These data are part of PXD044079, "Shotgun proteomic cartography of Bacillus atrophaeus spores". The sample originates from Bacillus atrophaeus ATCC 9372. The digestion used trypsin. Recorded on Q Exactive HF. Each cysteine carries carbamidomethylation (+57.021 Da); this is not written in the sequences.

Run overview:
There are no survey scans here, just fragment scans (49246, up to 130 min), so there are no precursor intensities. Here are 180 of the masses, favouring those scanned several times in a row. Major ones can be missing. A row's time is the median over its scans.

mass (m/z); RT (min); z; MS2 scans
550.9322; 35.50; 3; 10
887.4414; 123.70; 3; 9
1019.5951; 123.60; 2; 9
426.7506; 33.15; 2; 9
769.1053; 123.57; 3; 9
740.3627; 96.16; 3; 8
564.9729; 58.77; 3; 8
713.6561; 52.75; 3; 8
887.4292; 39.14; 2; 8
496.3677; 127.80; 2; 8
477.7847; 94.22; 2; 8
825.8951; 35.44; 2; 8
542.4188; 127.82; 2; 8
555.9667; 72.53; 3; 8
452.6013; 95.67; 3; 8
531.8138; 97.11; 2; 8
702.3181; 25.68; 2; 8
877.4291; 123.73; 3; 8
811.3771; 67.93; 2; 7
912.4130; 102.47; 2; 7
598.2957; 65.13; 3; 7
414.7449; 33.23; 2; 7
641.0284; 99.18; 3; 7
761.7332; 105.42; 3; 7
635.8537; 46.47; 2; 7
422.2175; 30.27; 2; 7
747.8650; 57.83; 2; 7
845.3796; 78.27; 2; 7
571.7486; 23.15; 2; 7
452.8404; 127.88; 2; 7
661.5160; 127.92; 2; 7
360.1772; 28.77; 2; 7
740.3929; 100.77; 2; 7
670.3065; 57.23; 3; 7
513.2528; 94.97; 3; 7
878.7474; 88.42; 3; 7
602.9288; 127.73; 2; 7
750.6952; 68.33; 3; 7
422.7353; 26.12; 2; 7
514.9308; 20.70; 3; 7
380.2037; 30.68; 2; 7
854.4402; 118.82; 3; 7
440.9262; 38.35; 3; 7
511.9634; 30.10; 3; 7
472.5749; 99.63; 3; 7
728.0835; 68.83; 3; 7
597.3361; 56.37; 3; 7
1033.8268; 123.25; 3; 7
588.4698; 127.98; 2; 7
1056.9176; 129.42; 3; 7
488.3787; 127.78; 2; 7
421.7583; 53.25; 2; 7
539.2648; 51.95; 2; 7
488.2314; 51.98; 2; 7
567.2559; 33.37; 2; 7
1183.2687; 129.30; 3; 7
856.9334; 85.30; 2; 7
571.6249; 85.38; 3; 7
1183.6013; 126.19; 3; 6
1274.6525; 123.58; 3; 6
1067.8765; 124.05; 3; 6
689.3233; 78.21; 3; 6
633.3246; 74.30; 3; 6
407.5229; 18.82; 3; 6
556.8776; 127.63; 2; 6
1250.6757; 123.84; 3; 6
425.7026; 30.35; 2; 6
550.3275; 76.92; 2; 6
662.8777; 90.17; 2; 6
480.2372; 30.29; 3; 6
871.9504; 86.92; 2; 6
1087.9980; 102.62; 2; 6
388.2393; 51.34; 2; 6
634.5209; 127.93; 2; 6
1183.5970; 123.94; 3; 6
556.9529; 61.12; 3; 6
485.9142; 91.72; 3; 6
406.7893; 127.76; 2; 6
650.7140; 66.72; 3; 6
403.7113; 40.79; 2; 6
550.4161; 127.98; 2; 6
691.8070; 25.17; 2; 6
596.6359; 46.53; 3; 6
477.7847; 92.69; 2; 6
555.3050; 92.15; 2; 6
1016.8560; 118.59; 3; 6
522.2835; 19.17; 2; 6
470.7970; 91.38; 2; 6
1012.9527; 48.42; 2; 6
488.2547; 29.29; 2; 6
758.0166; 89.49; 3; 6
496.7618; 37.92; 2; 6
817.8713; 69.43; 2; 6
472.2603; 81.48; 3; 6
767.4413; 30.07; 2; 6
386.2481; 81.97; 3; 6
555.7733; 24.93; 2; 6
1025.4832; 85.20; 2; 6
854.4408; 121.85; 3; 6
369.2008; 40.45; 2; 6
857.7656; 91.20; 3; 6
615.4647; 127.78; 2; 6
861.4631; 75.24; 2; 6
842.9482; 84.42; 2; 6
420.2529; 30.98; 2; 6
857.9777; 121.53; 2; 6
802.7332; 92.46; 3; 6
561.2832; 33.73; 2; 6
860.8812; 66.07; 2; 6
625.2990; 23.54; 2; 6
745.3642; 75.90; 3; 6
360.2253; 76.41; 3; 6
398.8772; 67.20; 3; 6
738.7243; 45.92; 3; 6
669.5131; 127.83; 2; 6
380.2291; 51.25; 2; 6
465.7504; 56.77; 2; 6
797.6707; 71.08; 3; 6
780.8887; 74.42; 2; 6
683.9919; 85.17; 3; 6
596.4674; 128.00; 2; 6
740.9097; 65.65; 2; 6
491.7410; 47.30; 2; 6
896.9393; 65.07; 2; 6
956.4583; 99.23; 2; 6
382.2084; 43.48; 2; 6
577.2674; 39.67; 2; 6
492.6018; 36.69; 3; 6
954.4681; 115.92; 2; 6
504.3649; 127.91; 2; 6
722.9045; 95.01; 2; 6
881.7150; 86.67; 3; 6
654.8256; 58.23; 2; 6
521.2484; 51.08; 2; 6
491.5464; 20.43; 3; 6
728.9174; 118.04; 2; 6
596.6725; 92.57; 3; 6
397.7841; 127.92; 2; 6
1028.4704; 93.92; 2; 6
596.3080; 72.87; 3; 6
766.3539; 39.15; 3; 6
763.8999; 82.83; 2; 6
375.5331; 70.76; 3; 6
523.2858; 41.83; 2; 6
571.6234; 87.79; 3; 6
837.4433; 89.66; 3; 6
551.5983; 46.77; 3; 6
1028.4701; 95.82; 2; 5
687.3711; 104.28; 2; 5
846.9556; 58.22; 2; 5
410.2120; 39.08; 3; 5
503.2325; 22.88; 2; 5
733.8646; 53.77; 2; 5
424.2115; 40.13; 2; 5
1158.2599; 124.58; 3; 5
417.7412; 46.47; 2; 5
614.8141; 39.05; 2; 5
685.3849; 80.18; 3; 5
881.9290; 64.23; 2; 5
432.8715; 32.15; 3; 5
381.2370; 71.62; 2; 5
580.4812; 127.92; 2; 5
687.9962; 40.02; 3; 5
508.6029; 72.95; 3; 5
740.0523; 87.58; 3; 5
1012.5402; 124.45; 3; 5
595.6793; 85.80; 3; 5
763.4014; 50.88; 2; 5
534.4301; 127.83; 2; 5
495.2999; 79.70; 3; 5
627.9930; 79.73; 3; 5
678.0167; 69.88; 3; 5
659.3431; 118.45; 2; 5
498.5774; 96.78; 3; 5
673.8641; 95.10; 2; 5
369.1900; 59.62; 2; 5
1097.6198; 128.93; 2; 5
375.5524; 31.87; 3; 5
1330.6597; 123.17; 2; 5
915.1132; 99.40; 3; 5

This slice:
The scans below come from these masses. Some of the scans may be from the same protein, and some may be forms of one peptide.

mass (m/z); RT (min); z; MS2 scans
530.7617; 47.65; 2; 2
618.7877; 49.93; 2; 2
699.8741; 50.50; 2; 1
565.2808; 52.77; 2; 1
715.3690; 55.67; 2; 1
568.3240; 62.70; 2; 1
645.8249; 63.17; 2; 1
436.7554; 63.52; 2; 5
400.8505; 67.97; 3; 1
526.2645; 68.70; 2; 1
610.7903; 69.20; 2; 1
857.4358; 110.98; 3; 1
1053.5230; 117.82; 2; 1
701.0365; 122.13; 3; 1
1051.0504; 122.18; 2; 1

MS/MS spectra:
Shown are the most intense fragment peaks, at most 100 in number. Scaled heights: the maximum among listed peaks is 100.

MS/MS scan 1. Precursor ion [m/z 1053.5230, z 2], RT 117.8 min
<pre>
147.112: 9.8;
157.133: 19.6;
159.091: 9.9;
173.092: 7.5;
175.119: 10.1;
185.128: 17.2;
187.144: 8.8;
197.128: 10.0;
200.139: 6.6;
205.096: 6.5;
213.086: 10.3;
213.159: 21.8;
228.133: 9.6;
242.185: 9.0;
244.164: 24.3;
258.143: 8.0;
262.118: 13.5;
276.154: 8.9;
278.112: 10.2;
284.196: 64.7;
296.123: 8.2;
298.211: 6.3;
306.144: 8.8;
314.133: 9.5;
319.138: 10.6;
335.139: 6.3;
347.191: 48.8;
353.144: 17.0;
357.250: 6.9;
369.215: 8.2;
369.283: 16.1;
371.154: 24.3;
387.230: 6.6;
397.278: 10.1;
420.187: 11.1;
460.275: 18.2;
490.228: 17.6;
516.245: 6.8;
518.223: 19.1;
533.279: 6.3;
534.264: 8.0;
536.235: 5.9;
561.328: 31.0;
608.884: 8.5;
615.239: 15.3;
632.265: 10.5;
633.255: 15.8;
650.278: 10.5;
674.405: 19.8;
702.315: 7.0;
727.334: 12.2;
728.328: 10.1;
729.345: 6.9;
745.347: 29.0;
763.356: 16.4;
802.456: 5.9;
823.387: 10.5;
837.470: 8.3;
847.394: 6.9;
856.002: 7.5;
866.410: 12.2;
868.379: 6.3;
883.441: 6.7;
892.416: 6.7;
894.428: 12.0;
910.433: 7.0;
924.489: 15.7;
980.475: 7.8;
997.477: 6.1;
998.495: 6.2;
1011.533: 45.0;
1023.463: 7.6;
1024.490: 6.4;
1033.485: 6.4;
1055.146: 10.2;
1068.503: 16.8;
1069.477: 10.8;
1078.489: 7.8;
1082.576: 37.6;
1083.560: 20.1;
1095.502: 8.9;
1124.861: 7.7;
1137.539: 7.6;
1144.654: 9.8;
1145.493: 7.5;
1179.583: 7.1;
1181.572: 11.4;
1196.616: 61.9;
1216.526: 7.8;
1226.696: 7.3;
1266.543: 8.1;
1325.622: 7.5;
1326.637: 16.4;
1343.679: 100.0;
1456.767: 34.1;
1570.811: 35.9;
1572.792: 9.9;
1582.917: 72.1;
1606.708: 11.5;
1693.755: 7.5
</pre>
Assignment: ETTGFNIFNASSYLTIAEK
Estimated probability: 99%
Protein: tRNA-binding domain-containing protein (BATR1942_12715, A0ABM5LZX0)
Assignments: 147.112 = y1 | 157.133 = internal IA-CO | 185.128 = internal IA | 200.139 = internal NI-CO | 205.096 = internal GF | 213.086 = b2-H2O | 228.133 = internal NI | 258.143 = y2-H2O | 262.118 = internal FN | 276.154 = y2 | 306.144 = internal TGF | 314.133 = b3-H2O | 319.138 = internal GFN | 347.191 = y3 | 371.154 = b4-H2O | 420.187 = internal TGFN | 460.275 = y4 | 518.223 = b5-H2O | 533.279 = y10-NH3++ | 536.235 = b5 | 561.328 = y5 | 632.265 = b6-H2O | 633.255 = b6-NH3 | 650.278 = b6 | 674.405 = y6 | 745.347 = b7-H2O | 763.356 = b7 | 837.470 = y7 | 892.416 = b8-H2O | 910.433 = b8 | 924.489 = y8 | 980.475 = y18-NH3++ | 1011.533 = y9 | 1078.489 = b10-NH3 | 1082.576 = y10 | 1095.502 = b10 | 1179.583 = y11-NH3 | 1196.616 = y11 | 1326.637 = y12-NH3 | 1343.679 = y12 | 1456.767 = y13 | 1570.811 = y14

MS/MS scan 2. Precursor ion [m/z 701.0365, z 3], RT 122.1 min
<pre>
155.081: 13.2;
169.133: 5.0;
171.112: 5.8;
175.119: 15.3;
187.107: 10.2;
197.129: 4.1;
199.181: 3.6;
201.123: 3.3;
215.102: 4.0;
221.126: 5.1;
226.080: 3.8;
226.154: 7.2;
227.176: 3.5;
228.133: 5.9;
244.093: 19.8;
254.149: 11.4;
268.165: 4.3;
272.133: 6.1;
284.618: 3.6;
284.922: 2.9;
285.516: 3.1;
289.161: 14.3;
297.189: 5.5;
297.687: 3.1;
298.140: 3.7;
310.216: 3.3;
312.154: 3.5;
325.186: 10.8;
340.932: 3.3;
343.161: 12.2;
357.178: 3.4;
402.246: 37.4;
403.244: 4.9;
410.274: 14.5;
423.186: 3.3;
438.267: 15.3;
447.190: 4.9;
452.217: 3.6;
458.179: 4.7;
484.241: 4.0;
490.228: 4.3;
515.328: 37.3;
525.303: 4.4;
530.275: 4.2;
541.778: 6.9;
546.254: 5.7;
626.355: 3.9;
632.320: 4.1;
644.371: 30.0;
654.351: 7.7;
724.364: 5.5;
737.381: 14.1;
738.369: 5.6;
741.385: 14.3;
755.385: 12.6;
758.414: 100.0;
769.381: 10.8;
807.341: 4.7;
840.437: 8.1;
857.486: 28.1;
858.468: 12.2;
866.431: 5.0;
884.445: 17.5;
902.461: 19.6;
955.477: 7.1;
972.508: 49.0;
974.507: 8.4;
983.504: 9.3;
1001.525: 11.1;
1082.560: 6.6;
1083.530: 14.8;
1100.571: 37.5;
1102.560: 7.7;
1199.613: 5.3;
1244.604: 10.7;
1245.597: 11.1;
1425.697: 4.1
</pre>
Assignment: GPVALSETFVQDVNEILNR
Estimated probability: 99%
Protein: tRNA-binding domain-containing protein (BATR1942_12715, A0ABM5LZX0)
Assignments: 155.081 = b2 | 169.133 = internal PV-CO | 171.112 = internal VA | 175.119 = y1 | 187.107 = internal DV-CO | 197.129 = internal PV | 199.181 = internal IL-CO | 201.123 = internal LS | 215.102 = internal DV | 226.154 = a3 | 227.176 = internal IL | 228.133 = internal VQ | 244.093 = internal QD | 254.149 = b3 | 268.165 = internal PVA | 272.133 = y2-NH3 | 289.161 = y2 | 297.189 = a4 | 325.186 = b4 | 343.161 = internal VQD | 357.178 = internal NEI | 402.246 = y3 | 410.274 = a5 | 438.267 = b5 | 490.228 = internal FVQD | 515.328 = y4 | 525.303 = b6 | 541.778 = y9-H2O++ | 626.355 = y5-H2O | 644.371 = y5 | 654.351 = b7 | 737.381 = b8-H2O | 741.385 = y6-NH3 | 755.385 = b8 | 758.414 = y6 | 857.486 = y7 | 884.445 = b9-H2O | 902.461 = b9 | 955.477 = y8-NH3 | 972.508 = y8 | 1001.525 = b10 | 1082.560 = y9-H2O | 1083.530 = y9-NH3 | 1100.571 = y9 | 1244.604 = b12

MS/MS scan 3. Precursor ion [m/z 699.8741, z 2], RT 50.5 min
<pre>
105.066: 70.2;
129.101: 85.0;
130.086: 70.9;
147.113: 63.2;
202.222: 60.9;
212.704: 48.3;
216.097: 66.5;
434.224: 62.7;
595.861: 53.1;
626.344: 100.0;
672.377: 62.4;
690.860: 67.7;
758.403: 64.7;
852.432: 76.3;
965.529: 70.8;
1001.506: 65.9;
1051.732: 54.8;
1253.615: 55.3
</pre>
Assignment: LRQPMPELTGEK
Estimated probability: 90%
Protein: Thiol-disulfide isomerase (BATR1942_04880, A0ABN3Z8N4)
Assignments: 129.101 = y1-H2O | 130.086 = y1-NH3 | 147.113 = y1 | 434.224 = y4 | 626.344 = b5 | 690.860 = p-H2O++ | 852.432 = b7 | 965.529 = b8 | 1001.506 = y9

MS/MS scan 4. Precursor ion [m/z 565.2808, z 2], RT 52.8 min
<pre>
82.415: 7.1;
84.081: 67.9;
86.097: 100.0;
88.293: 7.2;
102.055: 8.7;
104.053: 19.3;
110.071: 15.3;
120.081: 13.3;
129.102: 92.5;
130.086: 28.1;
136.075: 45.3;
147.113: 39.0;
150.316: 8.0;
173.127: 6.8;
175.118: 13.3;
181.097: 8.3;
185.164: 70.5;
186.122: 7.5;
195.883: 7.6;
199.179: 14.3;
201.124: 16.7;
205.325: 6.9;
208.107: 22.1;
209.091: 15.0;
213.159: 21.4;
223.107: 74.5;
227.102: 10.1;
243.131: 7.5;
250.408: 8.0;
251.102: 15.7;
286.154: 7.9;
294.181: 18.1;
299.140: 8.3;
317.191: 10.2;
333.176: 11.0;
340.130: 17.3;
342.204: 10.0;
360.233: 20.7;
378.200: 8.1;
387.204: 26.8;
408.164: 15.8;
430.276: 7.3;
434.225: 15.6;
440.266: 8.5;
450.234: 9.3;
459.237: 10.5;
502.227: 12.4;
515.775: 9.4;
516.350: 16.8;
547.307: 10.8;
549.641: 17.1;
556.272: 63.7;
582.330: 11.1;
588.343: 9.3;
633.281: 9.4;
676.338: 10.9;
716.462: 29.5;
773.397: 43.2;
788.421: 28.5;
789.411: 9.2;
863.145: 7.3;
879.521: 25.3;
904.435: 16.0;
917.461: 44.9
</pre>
Assignment: QPMPELTGEK
Estimated probability: 99%
Protein: Thiol-disulfide isomerase (BATR1942_04880, A0ABN3Z8N4)
Assignments: 84.081 = imm. K-NH3 | 86.097 = imm. L/I | 102.055 = imm. E | 104.053 = imm. M | 129.102 = y1-H2O | 130.086 = y1-NH3 | 147.113 = y1 | 208.107 = b2-H2O | 209.091 = b2-NH3 | 333.176 = y3 | 340.130 = b3-NH3 | 378.200 = y7-H2O++ | 387.204 = y7++ | 434.225 = y4 | 547.307 = y5 | 556.272 = p-H2O++ | 676.338 = y6 | 773.397 = y7 | 904.435 = y8

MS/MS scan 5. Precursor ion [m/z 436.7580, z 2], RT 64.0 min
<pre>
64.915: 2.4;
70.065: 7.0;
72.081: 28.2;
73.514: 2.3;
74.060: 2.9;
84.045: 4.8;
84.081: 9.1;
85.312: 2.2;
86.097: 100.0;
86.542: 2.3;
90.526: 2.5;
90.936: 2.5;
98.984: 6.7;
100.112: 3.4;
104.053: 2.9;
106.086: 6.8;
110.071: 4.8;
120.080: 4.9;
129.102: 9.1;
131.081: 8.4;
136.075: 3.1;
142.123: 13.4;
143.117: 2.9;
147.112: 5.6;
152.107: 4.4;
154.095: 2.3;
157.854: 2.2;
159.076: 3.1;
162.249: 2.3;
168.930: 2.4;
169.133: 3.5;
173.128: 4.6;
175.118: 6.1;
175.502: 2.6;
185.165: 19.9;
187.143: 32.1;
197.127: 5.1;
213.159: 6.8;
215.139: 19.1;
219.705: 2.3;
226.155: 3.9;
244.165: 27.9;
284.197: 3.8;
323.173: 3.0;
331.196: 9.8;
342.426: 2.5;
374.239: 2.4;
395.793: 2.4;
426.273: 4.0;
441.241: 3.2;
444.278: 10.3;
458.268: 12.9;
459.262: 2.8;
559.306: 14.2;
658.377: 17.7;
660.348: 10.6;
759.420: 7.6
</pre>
Assignment: LTVDLSPK
Estimated probability: 99%
Protein: tRNA-binding domain-containing protein (BATR1942_12715, A0ABM5LZX0)
Assignments: 70.065 = imm. P | 72.081 = imm. V | 74.060 = imm. T | 84.081 = imm. K-NH3 | 86.097 = imm. L/I | 129.102 = y1-H2O | 147.112 = y1 | 187.143 = a2 | 197.127 = b2-H2O | 215.139 = b2 | 226.155 = y2-H2O | 244.165 = y2 | 331.196 = y3 | 426.273 = y4-H2O | 444.278 = y4 | 559.306 = y5 | 658.377 = y6 | 759.420 = y7

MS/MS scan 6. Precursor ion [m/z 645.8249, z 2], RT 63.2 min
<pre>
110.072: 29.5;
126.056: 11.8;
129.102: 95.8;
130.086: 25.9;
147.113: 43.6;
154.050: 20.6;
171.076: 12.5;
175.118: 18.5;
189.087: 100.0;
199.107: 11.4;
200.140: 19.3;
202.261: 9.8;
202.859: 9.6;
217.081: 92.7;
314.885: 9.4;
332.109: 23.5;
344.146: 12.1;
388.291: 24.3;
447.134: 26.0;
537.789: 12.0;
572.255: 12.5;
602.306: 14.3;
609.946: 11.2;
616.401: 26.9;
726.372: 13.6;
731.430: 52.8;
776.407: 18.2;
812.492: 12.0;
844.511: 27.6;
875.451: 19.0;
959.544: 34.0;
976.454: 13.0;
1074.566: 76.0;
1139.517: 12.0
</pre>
Assignment: SEDDLDLDKIK
Estimated probability: 99%
Protein: Thiol-disulfide isomerase (BATR1942_04880, A0ABN3Z8N4)
Assignments: 129.102 = y1-H2O | 130.086 = y1-NH3 | 147.113 = y1 | 189.087 = a2 | 217.081 = b2 | 332.109 = b3 | 344.146 = internal DDL | 388.291 = y3 | 447.134 = b4 | 537.789 = y9++ | 602.306 = y10++ | 616.401 = y5 | 731.430 = y6 | 844.511 = y7 | 959.544 = y8 | 1074.566 = y9

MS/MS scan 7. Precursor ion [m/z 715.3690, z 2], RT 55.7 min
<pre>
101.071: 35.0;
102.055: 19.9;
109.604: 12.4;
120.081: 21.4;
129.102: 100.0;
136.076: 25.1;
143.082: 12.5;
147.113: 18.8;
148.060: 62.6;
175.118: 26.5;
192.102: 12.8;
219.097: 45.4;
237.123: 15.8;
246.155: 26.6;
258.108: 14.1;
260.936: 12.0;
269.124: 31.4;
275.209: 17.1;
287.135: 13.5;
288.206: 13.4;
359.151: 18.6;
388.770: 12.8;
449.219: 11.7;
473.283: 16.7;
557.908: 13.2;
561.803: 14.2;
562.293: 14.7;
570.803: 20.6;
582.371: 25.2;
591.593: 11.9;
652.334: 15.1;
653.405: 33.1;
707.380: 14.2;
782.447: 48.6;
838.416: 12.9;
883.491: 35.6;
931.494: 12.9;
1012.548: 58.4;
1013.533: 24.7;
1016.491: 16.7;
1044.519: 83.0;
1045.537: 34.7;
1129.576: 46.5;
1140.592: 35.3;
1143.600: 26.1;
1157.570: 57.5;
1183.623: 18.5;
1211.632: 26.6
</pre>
Assignment: VNRVLAETEQAAE
Estimated probability: 99%
Protein: Thiol-disulfide isomerase (BATR1942_04880, A0ABN3Z8N4)
Assignments: 101.071 = imm. Q | 102.055 = imm. E | 148.060 = y1 | 219.097 = y2 | 561.803 = b10-H2O++ | 562.293 = b10-NH3++ | 570.803 = b10++ | 582.371 = b5 | 653.405 = b6 | 782.447 = b7 | 883.491 = b8 | 1012.548 = b9 | 1140.592 = b10 | 1211.632 = b11

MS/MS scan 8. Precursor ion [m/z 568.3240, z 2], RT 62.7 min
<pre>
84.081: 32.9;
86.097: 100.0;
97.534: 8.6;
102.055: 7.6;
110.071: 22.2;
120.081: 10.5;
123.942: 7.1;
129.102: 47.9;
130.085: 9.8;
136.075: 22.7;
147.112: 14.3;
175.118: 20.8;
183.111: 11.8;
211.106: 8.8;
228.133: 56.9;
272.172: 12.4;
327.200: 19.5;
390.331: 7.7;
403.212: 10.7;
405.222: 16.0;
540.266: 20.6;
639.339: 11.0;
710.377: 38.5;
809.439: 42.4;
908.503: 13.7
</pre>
Assignment: LNVVAVHMPR
Estimated probability: 99%
Protein: Thiol-disulfide isomerase (BATR1942_04880, A0ABN3Z8N4)
Assignments: 86.097 = imm. L/I | 110.071 = imm. H | 175.118 = y1 | 211.106 = b2-NH3 | 228.133 = b2 | 272.172 = y2 | 327.200 = b3 | 403.212 = y3 | 405.222 = y7++ | 540.266 = y4 | 639.339 = y5 | 710.377 = y6 | 809.439 = y7 | 908.503 = y8

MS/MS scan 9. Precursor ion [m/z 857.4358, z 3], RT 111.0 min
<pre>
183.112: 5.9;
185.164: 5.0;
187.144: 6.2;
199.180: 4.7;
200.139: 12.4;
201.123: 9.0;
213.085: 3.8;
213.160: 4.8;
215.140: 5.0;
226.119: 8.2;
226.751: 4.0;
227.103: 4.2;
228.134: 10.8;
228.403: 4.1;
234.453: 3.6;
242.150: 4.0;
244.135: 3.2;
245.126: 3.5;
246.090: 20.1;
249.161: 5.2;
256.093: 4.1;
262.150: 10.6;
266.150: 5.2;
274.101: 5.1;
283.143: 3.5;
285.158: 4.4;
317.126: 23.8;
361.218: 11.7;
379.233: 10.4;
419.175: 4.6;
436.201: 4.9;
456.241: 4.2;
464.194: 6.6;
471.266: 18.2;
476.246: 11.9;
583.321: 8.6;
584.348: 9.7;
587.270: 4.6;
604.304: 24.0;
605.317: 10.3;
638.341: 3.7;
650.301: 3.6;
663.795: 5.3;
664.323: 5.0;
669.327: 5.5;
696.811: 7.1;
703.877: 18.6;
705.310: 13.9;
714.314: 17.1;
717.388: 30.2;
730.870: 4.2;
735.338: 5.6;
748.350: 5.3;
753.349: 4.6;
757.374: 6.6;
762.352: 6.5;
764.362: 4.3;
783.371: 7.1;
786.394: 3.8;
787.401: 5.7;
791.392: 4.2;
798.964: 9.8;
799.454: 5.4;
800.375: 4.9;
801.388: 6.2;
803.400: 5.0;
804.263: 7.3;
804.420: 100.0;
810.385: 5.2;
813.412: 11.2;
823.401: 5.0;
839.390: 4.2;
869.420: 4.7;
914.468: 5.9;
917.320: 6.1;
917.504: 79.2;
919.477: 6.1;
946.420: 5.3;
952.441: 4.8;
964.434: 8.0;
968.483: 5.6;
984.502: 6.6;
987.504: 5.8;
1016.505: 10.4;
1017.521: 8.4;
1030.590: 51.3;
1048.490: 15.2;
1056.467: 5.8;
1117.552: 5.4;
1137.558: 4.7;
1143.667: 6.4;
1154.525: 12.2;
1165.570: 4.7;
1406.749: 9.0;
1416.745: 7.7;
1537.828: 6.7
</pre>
Assignment: MNAFYNKEGVGDTLLISLQDVSR
Estimated probability: 99%
Protein: tRNA-binding domain-containing protein (BATR1942_12715, A0ABM5LZX0)
Assignments: 183.112 = internal IS-H2O | 187.144 = internal TL-CO | 201.123 = internal IS | 215.140 = internal TL | 242.150 = internal LQ | 245.126 = y2-NH3 | 246.090 = b2 | 256.093 = internal GDT-H2O | 262.150 = y2 | 274.101 = internal GDT | 317.126 = b3 | 361.218 = y3 | 436.201 = a4 | 456.241 = internal LQDV | 464.194 = b4 | 476.246 = y4 | 587.270 = y5-NH3 | 604.304 = y5 | 663.795 = b12++ | 705.310 = b13-H2O++ | 714.314 = b13++ | 717.388 = y6 | 762.352 = b14-NH3++ | 787.401 = y7-NH3 | 804.420 = y7 | 917.504 = y8 | 1030.590 = y9 | 1143.667 = y10 | 1154.525 = b10

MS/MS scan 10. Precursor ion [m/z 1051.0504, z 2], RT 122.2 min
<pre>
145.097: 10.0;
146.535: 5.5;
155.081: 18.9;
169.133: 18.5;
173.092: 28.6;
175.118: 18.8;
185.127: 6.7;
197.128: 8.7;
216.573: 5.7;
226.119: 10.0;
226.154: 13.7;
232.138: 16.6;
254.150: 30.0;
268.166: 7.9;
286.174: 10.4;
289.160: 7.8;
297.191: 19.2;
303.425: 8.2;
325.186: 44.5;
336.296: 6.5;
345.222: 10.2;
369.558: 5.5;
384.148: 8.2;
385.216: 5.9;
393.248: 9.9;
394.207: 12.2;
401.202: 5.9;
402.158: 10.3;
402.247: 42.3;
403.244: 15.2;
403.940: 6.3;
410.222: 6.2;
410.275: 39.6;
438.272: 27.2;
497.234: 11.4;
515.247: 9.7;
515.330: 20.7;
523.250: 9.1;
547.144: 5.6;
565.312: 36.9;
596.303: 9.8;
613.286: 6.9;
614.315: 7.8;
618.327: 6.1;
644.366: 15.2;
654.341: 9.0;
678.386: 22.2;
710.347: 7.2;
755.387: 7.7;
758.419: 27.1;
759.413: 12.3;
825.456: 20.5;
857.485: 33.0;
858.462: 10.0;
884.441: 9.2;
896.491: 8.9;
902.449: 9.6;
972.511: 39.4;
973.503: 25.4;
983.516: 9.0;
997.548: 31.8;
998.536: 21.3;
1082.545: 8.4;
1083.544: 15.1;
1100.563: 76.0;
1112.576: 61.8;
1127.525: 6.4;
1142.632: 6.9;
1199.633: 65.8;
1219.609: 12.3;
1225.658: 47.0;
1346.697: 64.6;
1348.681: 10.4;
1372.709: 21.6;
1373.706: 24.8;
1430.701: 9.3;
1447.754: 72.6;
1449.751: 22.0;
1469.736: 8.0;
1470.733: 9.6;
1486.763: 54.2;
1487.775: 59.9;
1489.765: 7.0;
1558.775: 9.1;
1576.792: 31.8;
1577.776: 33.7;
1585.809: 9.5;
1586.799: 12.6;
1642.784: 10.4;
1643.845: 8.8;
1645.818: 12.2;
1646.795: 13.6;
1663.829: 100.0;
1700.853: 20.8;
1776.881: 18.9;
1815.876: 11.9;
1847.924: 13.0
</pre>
The same neutral mass as scan 2, at another charge and at about the same time. Recurring here: that scan's y2, y3, y4, y5, y6, y7, y8 and y9.
Assignment: GPVALSETFVQDVNEILNR
Estimated probability: 99%
Protein: tRNA-binding domain-containing protein (BATR1942_12715, A0ABM5LZX0)
Assignments: 155.081 = b2 | 169.133 = internal PV-CO | 175.118 = y1 | 185.127 = internal AL | 197.128 = internal PV | 226.154 = a3 | 254.150 = b3 | 268.166 = internal PVA | 289.160 = y2 | 297.191 = a4 | 325.186 = b4 | 385.216 = y3-NH3 | 402.247 = y3 | 410.275 = a5 | 438.272 = b5 | 515.330 = y4 | 644.366 = y5 | 654.341 = b7 | 755.387 = b8 | 758.419 = y6 | 857.485 = y7 | 884.441 = b9-H2O | 902.449 = b9 | 972.511 = y8 | 983.516 = b10-H2O | 1082.545 = y9-H2O | 1083.544 = y9-NH3 | 1100.563 = y9 | 1112.576 = b11-NH3 | 1199.633 = y10 | 1346.697 = y11 | 1430.701 = y12-NH3 | 1447.754 = y12 | 1558.775 = y13-H2O | 1576.792 = y13 | 1586.799 = b15 | 1645.818 = y14-H2O | 1646.795 = y14-NH3 | 1663.829 = y14 | 1776.881 = y15 | 1847.924 = y16
Further peaks fit a co-eluting peptide: TALDGGVNFIDTAFIYGLGR (2+, m/z 1050.54): 173.092 = b2 | 232.138 = y2 | 286.174 = b3 | 345.222 = y3 | 401.202 = b4 | 515.247 = b6 | 565.312 = y5 | 614.315 = b7 | 678.386 = y6 | 825.456 = y7 | 896.491 = y8 | 997.548 = y9 | 1225.658 = y11 | 1486.763 = y13

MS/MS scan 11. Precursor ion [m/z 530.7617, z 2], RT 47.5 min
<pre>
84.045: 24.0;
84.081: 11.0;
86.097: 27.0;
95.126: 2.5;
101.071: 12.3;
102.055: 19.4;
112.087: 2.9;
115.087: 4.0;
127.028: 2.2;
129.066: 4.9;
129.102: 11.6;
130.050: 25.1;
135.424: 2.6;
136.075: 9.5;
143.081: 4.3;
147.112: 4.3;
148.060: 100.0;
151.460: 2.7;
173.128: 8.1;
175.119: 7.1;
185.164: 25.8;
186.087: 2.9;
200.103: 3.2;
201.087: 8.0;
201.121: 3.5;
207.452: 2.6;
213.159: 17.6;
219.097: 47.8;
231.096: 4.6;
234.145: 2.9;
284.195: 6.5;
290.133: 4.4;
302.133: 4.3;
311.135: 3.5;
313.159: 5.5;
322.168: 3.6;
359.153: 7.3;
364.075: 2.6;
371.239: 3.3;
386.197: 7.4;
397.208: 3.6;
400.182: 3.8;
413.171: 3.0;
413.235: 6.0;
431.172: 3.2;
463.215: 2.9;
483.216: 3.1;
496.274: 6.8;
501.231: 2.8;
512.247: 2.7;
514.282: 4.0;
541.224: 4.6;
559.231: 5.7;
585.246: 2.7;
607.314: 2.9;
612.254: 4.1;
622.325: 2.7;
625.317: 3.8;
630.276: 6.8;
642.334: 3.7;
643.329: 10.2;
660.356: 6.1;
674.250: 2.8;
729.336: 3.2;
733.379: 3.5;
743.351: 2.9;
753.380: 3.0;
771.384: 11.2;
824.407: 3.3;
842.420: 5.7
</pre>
Compared with scan 7, this peptide measures about 369.21 Da lighter. Recurring here: that scan's y1 and y2. Shifted by that mass: scan 7's b5 to 213.159 (b2 here), b6 to 284.195 (b3 here), b7 to 413.235 (b4 here), b8 to 514.282 (b5 here), b9 to 643.329 (b6 here).
Assignment: VLAETEQAAE
Estimated probability: 99%
Protein: Thiol-disulfide isomerase (BATR1942_04880, A0ABN3Z8N4)
Assignments: 84.045 = imm. E-H2O | 86.097 = imm. L/I | 101.071 = imm. Q | 102.055 = imm. E | 115.087 = internal AA-CO | 130.050 = y1-H2O | 143.081 = internal AA | 148.060 = y1 | 185.164 = a2 | 200.103 = internal QA | 201.087 = y2-H2O | 213.159 = b2 | 219.097 = y2 | 231.096 = internal ET | 284.195 = b3 | 290.133 = y3 | 302.133 = internal AET | 359.153 = internal TEQ | 400.182 = y4-H2O | 413.235 = b4 | 431.172 = internal AETE | 496.274 = b5-H2O | 514.282 = b5 | 625.317 = b6-H2O | 630.276 = y6-H2O | 643.329 = b6 | 753.380 = b7-H2O | 771.384 = b7 | 824.407 = b8-H2O | 842.420 = b8

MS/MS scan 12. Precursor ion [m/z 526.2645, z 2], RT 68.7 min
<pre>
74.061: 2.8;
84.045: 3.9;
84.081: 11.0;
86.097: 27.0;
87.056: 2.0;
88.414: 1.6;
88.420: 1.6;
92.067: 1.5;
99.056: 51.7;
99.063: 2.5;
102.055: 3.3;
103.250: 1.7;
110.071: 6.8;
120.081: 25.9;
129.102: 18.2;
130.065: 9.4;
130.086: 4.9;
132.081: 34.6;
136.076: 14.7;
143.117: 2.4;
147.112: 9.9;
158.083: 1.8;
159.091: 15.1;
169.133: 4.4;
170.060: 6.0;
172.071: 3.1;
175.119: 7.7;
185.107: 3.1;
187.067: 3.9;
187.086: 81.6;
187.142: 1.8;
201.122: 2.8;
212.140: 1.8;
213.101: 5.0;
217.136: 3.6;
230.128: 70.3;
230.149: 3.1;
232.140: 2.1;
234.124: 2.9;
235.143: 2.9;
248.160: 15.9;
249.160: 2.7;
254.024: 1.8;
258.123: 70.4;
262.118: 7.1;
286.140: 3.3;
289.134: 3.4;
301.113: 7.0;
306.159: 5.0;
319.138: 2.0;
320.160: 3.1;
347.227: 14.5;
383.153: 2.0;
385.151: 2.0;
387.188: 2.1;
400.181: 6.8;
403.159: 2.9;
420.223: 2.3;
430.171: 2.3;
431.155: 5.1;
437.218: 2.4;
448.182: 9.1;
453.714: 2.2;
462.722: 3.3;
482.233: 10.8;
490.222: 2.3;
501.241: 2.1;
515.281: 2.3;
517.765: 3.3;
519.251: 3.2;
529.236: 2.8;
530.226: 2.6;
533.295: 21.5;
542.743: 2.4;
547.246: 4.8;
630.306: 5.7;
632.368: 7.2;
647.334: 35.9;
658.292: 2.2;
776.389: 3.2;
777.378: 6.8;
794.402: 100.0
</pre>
Assignment: AWFNGEVTK
Estimated probability: 99%
Protein: Thiol-disulfide isomerase (BATR1942_04880, A0ABN3Z8N4)
Assignments: 74.061 = imm. T | 84.045 = imm. E-H2O | 84.081 = imm. K-NH3 | 87.056 = imm. N | 102.055 = imm. E | 120.081 = imm. F | 129.102 = y1-H2O | 130.086 = y1-NH3 | 147.112 = y1 | 159.091 = imm. W | 172.071 = internal NG | 201.122 = internal VT | 230.128 = a2 | 230.149 = y2-H2O | 234.124 = internal FN-CO | 248.160 = y2 | 258.123 = b2 | 262.118 = internal FN | 286.140 = internal GEV | 301.113 = internal NGE | 319.138 = internal FNG | 347.227 = y3 | 387.188 = internal GEVT | 400.181 = internal NGEV | 448.182 = internal FNGE | 482.233 = y8-NH3++ | 515.281 = y5-H2O | 533.295 = y5 | 630.306 = y6-NH3 | 647.334 = y6 | 776.389 = y7-H2O | 777.378 = y7-NH3 | 794.402 = y7

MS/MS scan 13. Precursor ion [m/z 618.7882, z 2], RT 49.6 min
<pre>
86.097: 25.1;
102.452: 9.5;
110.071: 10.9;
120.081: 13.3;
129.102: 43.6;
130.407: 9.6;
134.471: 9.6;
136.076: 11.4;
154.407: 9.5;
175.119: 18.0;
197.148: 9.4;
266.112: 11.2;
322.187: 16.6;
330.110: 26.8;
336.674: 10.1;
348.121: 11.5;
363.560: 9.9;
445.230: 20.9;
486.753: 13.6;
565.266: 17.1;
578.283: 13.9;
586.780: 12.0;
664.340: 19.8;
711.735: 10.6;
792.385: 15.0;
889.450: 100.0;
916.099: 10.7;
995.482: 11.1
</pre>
Assignment: EAM[+15.9949]PQVNEFR
Estimated probability: 99%
Protein: Thiol-disulfide isomerase (BATR1942_04880, A0ABN3Z8N4)
Assignments: 120.081 = imm. F | 175.119 = y1 | 322.187 = y2 | 330.110 = b3-H2O | 348.121 = b3 | 445.230 = y7++ | 565.266 = y4 | 664.340 = y5 | 889.450 = y7

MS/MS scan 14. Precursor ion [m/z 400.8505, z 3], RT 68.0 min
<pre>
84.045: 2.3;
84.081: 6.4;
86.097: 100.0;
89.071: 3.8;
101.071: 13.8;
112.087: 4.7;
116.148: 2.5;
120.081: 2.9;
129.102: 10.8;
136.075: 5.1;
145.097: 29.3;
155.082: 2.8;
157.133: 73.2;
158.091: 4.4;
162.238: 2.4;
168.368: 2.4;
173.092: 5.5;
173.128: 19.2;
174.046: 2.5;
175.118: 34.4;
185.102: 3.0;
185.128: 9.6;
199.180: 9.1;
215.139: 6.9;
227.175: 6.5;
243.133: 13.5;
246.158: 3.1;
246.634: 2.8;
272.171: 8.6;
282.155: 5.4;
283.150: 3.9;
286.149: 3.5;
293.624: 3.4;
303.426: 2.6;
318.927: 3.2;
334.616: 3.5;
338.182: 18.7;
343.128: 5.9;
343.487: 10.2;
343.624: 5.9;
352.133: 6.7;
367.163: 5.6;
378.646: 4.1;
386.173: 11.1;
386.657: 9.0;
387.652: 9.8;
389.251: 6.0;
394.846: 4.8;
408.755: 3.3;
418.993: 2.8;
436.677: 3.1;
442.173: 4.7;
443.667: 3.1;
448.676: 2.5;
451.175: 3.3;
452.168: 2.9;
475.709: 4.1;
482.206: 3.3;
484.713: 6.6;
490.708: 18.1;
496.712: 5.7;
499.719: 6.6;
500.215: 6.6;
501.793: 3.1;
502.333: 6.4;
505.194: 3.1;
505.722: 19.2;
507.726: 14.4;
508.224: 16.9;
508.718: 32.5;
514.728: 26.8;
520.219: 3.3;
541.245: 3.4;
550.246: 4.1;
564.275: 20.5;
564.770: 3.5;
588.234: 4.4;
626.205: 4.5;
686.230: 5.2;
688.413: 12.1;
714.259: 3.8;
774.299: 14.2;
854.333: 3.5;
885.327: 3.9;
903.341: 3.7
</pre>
Assignment: not identified

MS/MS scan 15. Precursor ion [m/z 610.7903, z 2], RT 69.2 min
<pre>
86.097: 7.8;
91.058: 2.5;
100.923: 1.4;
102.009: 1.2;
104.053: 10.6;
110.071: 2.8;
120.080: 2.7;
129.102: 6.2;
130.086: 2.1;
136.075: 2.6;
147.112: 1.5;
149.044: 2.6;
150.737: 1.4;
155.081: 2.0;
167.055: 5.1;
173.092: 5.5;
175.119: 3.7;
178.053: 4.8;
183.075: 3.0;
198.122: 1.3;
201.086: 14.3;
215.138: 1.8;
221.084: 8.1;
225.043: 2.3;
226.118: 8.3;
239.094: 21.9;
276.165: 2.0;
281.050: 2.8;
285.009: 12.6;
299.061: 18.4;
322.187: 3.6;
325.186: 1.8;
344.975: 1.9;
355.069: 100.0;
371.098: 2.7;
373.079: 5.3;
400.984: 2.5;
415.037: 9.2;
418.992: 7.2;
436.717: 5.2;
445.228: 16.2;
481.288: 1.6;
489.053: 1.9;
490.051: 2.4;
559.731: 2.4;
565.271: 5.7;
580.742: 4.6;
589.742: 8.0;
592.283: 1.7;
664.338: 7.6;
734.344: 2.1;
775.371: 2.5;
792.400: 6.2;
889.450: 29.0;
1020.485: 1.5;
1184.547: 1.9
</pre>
Relative to scan 13, this peptide measures about 16.00 Da lighter. Recurring here: that scan's y1, y2, y4, y5, y7 and y7++.
Assignment: EAMPQVNEFR
Estimated probability: 99%
Protein: Thiol-disulfide isomerase (BATR1942_04880, A0ABN3Z8N4)
Assignments: 104.053 = imm. M | 120.080 = imm. F | 173.092 = a2 | 175.119 = y1 | 183.075 = b2-H2O | 201.086 = b2 | 322.187 = y2 | 325.186 = internal PQV | 436.717 = y7-NH3++ | 445.228 = y7++ | 565.271 = y4 | 664.338 = y5 | 775.371 = y6-NH3 | 792.400 = y6 | 889.450 = y7 | 1020.485 = y8

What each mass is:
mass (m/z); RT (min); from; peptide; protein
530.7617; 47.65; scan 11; VLAETEQAAE; Thiol-disulfide isomerase (A0ABN3Z8N4)
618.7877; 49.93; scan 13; EAM[+15.9949]PQVNEFR; Thiol-disulfide isomerase (A0ABN3Z8N4)
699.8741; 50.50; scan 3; LRQPMPELTGEK; Thiol-disulfide isomerase (A0ABN3Z8N4)
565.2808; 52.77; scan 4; QPMPELTGEK; Thiol-disulfide isomerase (A0ABN3Z8N4)
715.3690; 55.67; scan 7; VNRVLAETEQAAE; Thiol-disulfide isomerase (A0ABN3Z8N4)
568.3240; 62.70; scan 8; LNVVAVHMPR; Thiol-disulfide isomerase (A0ABN3Z8N4)
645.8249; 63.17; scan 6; SEDDLDLDKIK; Thiol-disulfide isomerase (A0ABN3Z8N4)
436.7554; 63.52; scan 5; LTVDLSPK; tRNA-binding domain-containing protein (A0ABM5LZX0)
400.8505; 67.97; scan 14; unlabelled; -
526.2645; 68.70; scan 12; AWFNGEVTK; Thiol-disulfide isomerase (A0ABN3Z8N4)
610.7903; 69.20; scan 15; EAMPQVNEFR; Thiol-disulfide isomerase (A0ABN3Z8N4)
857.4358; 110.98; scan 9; MNAFYNKEGVGDTLLISLQDVSR; tRNA-binding domain-containing protein (A0ABM5LZX0)
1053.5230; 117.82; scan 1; ETTGFNIFNASSYLTIAEK; tRNA-binding domain-containing protein (A0ABM5LZX0)
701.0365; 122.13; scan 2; GPVALSETFVQDVNEILNR; tRNA-binding domain-containing protein (A0ABM5LZX0)
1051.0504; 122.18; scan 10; GPVALSETFVQDVNEILNR; tRNA-binding domain-containing protein (A0ABM5LZX0)

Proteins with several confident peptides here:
- Scans 1, 2, 5, 9 and 10: 4 peptides of tRNA-binding domain-containing protein (BATR1942_12715, A0ABM5LZX0). These scans cover residues 1-23, 44-81 and 88-95 of its 201 residues.
- Scans 3, 4, 6, 7, 8, 11, 12, 13 and 15: 8 peptides of Thiol-disulfide isomerase (BATR1942_04880, A0ABN3Z8N4). These scans cover residues 3-23, 46-55, 62-82 and 140-152 of its 152 residues.